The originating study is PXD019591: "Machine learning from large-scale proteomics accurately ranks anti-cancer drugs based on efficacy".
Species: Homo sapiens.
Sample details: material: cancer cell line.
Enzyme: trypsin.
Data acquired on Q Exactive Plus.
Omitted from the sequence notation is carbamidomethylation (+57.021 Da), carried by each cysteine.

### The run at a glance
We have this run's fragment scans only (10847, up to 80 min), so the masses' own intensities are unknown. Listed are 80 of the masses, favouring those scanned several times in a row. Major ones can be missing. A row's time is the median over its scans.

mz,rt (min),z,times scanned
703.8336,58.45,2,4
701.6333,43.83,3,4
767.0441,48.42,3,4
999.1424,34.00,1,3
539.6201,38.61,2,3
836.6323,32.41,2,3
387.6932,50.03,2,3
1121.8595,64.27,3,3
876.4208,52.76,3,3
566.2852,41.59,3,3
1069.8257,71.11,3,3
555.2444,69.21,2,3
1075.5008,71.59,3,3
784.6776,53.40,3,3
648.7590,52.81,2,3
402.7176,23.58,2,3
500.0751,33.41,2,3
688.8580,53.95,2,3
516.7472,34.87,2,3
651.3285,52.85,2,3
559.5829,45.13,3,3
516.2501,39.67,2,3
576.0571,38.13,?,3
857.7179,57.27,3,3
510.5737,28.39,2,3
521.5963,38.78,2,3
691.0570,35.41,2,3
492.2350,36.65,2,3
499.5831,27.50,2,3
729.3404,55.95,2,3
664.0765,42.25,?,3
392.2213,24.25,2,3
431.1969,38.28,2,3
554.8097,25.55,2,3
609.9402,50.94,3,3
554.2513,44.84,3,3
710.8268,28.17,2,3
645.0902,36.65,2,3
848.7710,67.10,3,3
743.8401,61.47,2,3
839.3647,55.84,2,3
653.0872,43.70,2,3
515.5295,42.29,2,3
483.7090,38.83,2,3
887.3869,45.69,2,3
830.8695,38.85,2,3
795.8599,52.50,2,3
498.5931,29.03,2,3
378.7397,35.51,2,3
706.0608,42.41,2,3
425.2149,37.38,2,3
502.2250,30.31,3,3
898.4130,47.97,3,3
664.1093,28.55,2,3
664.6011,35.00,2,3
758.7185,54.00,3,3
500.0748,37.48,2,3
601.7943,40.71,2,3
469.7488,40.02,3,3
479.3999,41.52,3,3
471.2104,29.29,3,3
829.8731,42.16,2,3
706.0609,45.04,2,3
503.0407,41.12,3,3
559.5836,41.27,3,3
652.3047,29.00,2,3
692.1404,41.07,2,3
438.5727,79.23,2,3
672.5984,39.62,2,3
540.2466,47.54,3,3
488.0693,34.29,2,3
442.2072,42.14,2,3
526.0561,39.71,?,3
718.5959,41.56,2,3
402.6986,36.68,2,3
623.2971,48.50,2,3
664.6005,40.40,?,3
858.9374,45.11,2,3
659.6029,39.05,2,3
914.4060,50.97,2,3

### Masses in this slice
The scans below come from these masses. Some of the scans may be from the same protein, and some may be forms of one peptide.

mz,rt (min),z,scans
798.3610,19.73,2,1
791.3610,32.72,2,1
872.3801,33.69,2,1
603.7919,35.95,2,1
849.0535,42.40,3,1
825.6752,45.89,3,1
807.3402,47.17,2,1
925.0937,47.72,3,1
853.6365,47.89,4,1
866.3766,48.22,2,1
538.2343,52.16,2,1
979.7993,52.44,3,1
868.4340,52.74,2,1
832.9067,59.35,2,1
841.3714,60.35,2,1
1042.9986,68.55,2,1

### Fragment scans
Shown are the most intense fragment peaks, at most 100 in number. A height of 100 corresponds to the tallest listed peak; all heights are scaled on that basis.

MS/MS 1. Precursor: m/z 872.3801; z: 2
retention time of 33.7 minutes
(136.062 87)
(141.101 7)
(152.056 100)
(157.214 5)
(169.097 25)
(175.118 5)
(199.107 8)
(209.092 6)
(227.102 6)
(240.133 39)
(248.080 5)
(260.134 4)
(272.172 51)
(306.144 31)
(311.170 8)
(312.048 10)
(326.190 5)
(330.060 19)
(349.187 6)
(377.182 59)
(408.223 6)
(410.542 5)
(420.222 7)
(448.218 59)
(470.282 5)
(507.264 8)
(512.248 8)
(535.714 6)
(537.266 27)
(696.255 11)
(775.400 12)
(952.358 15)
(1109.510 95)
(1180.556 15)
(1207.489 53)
Best candidate: EPPAAAPSAGGAAPCS[Phospho]PR (high)
Source protein: Ankyrin repeat domain-containing protein SOWAHB (SOWAHB, A6NEL2)
What each peak is:
141.101	int. PA-CO
169.097	int. PA
175.118	y1
199.107	a2
209.092	b2-H2O
227.102	b2
240.133	int. PAA
272.172	y2
306.144	b3-H2O
311.170	int. PAAA
377.182	b4-H2O
408.223	int. PPAAA
448.218	b5-H2O
537.266	b6
696.255	y5
952.358	y9
1109.510	y12-H3PO4
1180.556	y13-H3PO4
1207.489	y12

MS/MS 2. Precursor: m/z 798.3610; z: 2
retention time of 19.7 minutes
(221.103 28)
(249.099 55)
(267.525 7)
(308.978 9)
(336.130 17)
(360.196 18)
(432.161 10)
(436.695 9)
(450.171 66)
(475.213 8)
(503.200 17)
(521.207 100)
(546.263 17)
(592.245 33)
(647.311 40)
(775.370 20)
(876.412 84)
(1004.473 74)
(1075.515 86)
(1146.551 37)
Best candidate: no reliable match

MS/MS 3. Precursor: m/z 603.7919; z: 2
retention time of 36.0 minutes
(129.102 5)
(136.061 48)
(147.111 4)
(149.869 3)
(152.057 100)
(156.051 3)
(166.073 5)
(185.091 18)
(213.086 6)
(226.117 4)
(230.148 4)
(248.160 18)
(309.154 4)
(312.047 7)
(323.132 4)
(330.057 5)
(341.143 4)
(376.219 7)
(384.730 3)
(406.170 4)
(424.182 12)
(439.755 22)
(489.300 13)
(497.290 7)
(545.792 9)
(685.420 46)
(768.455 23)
Best candidate: DPQT[Phospho]PVLQTK (very high)
Source protein: Targeting protein for Xklp2 (TPX2, Q9ULW0)
What each peak is:
129.102	y1-H2O
147.111	y1
185.091	a2
213.086	b2
226.117	int. PQ
230.148	y2-H2O
248.160	y2
323.132	b3-H2O
341.143	b3
376.219	y3
384.730	y7-H3PO4^2
424.182	b4-H3PO4
489.300	y4
497.290	y9-H3PO4^2
685.420	y6
768.455	y7-H3PO4

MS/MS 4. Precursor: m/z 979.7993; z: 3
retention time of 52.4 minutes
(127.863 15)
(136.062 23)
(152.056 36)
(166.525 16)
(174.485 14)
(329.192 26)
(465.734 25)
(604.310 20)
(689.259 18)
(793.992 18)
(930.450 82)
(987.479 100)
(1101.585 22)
Best candidate: LAEAPS[Phospho]PAPTPSPTPVEDLGPQTSTSPGR (very low); else LAEAPSPAPTPS[Phospho]PTPVEDLGPQTSTSPGR (very low); else LAEAPSPAPTPSPT[Phospho]PVEDLGPQTSTSPGR (very low); else LAEAPSPAPT[Phospho]PSPTPVEDLGPQTSTSPGR (very low)
Positional isomers that this scan does not fully resolve.
Source protein: Protein scribble homolog (SCRIB, Q14160), if the peptide is right
What each peak is (top candidate):
329.192	y3
465.734	y9^2
604.310	y6
930.450	y9
987.479	y10

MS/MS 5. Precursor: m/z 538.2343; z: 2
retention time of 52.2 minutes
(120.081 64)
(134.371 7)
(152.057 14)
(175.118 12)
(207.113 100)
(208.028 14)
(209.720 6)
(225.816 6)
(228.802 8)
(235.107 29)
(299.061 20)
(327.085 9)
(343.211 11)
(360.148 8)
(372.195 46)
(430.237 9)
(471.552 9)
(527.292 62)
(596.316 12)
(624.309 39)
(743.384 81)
Best candidate: SFFS[Phospho]PSPAR (very high)
Source protein: Uracil-DNA glycosylase (UNG, P13051)
What each peak is:
120.081	imm F
175.118	y1
207.113	a2
235.107	b2
343.211	y3
372.195	y7-H3PO4^2
430.237	y4
527.292	y5
596.316	y6-H3PO4
743.384	y7-H3PO4

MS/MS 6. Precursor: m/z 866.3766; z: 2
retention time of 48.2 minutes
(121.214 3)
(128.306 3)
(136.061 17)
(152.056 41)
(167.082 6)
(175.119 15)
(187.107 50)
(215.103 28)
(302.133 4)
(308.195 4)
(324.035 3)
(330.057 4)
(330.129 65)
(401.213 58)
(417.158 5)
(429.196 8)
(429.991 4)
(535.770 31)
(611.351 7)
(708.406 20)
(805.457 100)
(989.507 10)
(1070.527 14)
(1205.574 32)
Best candidate: DVDVSEDS[Phospho]PPPLPER (high); else DVDVS[Phospho]EDSPPPLPER (very low)
Positional isomers that this scan does not fully resolve.
Source protein: Tyrosine-protein phosphatase non-receptor type 12 (PTPN12, Q05209)
What each peak is (top candidate):
175.119	y1
187.107	a2
215.103	b2
302.133	a3
308.195	int. PPL
330.129	b3
401.213	y3
429.196	b4
611.351	y5
708.406	y6
805.457	y7
989.507	y9-H3PO4
1205.574	y11-H3PO4

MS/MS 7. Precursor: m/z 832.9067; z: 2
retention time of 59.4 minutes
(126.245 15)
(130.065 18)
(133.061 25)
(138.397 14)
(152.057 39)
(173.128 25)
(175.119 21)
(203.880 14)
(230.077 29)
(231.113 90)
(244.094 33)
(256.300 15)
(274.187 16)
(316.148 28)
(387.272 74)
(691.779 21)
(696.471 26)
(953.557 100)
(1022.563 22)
Best candidate: SLDQTS[Phospho]PCPLVLVR (high)
Source protein: Dynamin-binding protein (DNMBP, Q6XZF7)
What each peak is:
173.128	a2
175.119	y1
244.094	int. DQ
274.187	y2
316.148	b3
387.272	y3
696.471	y6
953.557	y8
1022.563	y9-H3PO4

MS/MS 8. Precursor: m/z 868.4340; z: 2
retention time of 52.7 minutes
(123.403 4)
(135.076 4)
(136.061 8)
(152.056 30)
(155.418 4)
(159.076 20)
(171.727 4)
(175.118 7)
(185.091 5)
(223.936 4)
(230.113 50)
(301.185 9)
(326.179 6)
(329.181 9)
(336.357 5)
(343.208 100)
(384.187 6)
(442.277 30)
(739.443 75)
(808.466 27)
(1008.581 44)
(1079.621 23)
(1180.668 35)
Best candidate: SAAVETASLS[Phospho]PSLVPAR (very high)
Source protein: Protein CLEC16A (CLEC16A, Q2KHT3)
What each peak is:
159.076	b2
175.118	y1
185.091	int. PS
230.113	b3
301.185	a4
326.179	y3-NH3
329.181	b4
343.208	y3
442.277	y4
739.443	y7
808.466	y8-H3PO4
1008.581	y10-H3PO4
1079.621	y11-H3PO4
1180.668	y12-H3PO4

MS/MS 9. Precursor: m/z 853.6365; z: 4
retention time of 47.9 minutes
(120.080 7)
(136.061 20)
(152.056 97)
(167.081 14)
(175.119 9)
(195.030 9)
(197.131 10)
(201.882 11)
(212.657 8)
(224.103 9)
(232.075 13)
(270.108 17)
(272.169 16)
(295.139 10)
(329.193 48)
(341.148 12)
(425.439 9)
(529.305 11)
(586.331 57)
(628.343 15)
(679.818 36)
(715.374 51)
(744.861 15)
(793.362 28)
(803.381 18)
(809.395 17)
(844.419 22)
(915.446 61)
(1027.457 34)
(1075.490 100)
Best candidate: GAPGS[Phospho]PTQERPAGGLGEAPN[Deamidated]GAPSVCAEEGSLGPR (high)
Source protein: Beta/gamma crystallin domain-containing protein 1 (CRYBG1, Q9Y4K1)
What each peak is:
175.119	y1
232.075	int. CA
270.108	int. PN[Deamidated]G
272.169	y2
329.193	y3
341.148	int. APN[Deamidated]G
529.305	y5
586.331	y6
679.818	y13^2
715.374	y7
844.419	y8
915.446	y9
1027.457	b22^2
1075.490	y10

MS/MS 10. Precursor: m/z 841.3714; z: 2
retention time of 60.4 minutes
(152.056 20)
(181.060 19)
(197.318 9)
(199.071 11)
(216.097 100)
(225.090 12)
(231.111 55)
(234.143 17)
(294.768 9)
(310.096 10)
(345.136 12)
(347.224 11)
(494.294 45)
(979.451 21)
Best candidate: SQESDGVEY[Phospho]IFISK (moderate); else SQES[Phospho]DGVEYIFISK (very low)
Positional isomers that this scan does not fully resolve.
Source protein: MAGUK p55 subfamily member 7 (MPP7, Q5T2T1)
What each peak is (top candidate):
199.071	b2-NH3
216.097	b2
234.143	y2
345.136	b3
347.224	y3
494.294	y4
979.451	y7

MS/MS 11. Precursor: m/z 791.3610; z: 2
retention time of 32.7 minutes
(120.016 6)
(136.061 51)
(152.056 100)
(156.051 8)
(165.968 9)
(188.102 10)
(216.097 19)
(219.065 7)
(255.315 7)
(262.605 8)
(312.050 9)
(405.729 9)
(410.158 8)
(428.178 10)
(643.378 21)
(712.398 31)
Best candidate: NTETQPTS[Phospho]PQLGTK (low)
Source protein: Isoform 2 of Bromodomain-containing protein 1 (BRD1, O95696-2), if the peptide is right
What each peak is:
188.102	a2
216.097	b2
428.178	b4-H2O
643.378	y6
712.398	y7-H3PO4

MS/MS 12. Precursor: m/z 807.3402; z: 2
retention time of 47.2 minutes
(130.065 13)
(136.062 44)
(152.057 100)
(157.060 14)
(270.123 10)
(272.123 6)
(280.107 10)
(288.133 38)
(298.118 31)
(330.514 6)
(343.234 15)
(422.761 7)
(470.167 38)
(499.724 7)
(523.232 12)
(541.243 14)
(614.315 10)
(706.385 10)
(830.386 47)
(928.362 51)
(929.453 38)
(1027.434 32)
Best candidate: no confident match

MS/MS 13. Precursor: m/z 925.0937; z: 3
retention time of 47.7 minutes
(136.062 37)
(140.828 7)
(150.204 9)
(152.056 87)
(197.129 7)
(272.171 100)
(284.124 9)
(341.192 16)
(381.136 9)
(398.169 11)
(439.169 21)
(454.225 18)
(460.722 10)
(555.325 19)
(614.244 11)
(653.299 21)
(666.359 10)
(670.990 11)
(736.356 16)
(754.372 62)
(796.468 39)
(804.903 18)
Best candidate: PVQETQAPESPGENSEQALQTLS[Phospho]PR (high)
Source protein: Mitochondrial antiviral-signaling protein (MAVS, Q7Z434)
What each peak is:
197.129	b2
272.171	y2
284.124	int. PGE
341.192	y3-H3PO4
398.169	int. PGEN
439.169	y3
454.225	b4
555.325	y5-H3PO4
614.244	int. PGENSE
653.299	y5
736.356	b7-H2O
754.372	b7
796.468	y7-H3PO4
804.903	y15-H3PO4^2

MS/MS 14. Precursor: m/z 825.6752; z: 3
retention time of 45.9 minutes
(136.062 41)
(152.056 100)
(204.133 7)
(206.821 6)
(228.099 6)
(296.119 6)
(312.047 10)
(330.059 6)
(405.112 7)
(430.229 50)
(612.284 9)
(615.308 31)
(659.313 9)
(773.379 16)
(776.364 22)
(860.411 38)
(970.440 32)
Best candidate: TGSPSSSASACS[Phospho]PGGMLSSAGGAPEGK (very low); else TGS[Phospho]PSSSASACSPGGMLSSAGGAPEGK (very low)
Positional isomers that this scan does not fully resolve.
Source protein: Zinc finger protein 503 (ZNF503, Q96F45), if the peptide is right
What each peak is (top candidate):
204.133	y2
228.099	b3-H2O
430.229	y4
615.308	y7
773.379	y9
860.411	y10

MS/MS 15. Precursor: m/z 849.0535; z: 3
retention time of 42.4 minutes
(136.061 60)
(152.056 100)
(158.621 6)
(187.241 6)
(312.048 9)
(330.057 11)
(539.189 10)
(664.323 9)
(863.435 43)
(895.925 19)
Best candidate: T[Phospho]QSSASLAASYAAQQHPQAAASYR (very low); else TQS[Phospho]SASLAASYAAQQHPQAAASYR (very low); else TQSS[Phospho]ASLAASYAAQQHPQAAASYR (very low); else TQSSAS[Phospho]LAASYAAQQHPQAAASYR (very low)
Positional isomers that this scan does not fully resolve.
Source protein: RNA-binding protein 14 (RBM14, Q96PK6), if the peptide is right
What each peak is (top candidate):
664.323	y12^2
863.435	y8
895.925	y17^2

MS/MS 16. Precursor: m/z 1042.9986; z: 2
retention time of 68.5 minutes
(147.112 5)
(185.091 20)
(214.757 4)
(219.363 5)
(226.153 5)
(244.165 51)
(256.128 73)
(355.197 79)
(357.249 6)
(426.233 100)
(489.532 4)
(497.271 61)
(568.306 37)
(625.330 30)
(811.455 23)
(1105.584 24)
Best candidate: [Acetyl]-AAAVAAAGAGEPQS[Phospho]PDELLPK (very high)
Source protein: Mitochondrial import receptor subunit TOM22 homolog (TOMM22, Q9NS69)
What each peak is:
147.112	y1
185.091	b2
226.153	y2-H2O
244.165	y2
256.128	b3
355.197	b4
357.249	y3
426.233	b5
497.271	b6
568.306	b7
625.330	b8
811.455	y7
1105.584	y10-H3PO4

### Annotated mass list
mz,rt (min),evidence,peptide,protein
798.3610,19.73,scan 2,unknown,-
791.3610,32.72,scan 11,NTETQPTS[Phospho]PQLGTK (uncertain),"BRD1, if the peptide is right"
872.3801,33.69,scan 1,EPPAAAPSAGGAAPCS[Phospho]PR,SOWAHB
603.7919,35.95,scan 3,DPQT[Phospho]PVLQTK,TPX2
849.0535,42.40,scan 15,T[Phospho]QSSASLAASYAAQQHPQAAASYR (only a guess),"RBM14, if the peptide is right"
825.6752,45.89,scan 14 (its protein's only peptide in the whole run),TGSPSSSASACS[Phospho]PGGMLSSAGGAPEGK (only a guess),"ZNF503, if the peptide is right (rests on one peptide)"
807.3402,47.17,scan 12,unknown,-
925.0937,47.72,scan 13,PVQETQAPESPGENSEQALQTLS[Phospho]PR,MAVS
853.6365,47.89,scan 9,GAPGS[Phospho]PTQERPAGGLGEAPN[Deamidated]GAPSVCAEEGSLGPR,CRYBG1
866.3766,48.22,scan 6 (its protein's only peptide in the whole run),DVDVSEDS[Phospho]PPPLPER (site uncertain),PTPN12 (rests on one peptide)
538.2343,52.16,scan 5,SFFS[Phospho]PSPAR,UNG
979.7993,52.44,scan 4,LAEAPS[Phospho]PAPTPSPTPVEDLGPQTSTSPGR (only a guess),"SCRIB, if the peptide is right"
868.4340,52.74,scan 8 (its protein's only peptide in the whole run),SAAVETASLS[Phospho]PSLVPAR,CLEC16A (rests on one peptide)
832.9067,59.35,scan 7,SLDQTS[Phospho]PCPLVLVR,DNMBP
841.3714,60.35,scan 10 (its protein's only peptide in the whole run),SQESDGVEY[Phospho]IFISK (site uncertain),MPP7 (rests on one peptide)
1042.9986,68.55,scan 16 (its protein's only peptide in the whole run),[Acetyl]-AAAVAAAGAGEPQS[Phospho]PDELLPK,TOMM22 (rests on one peptide)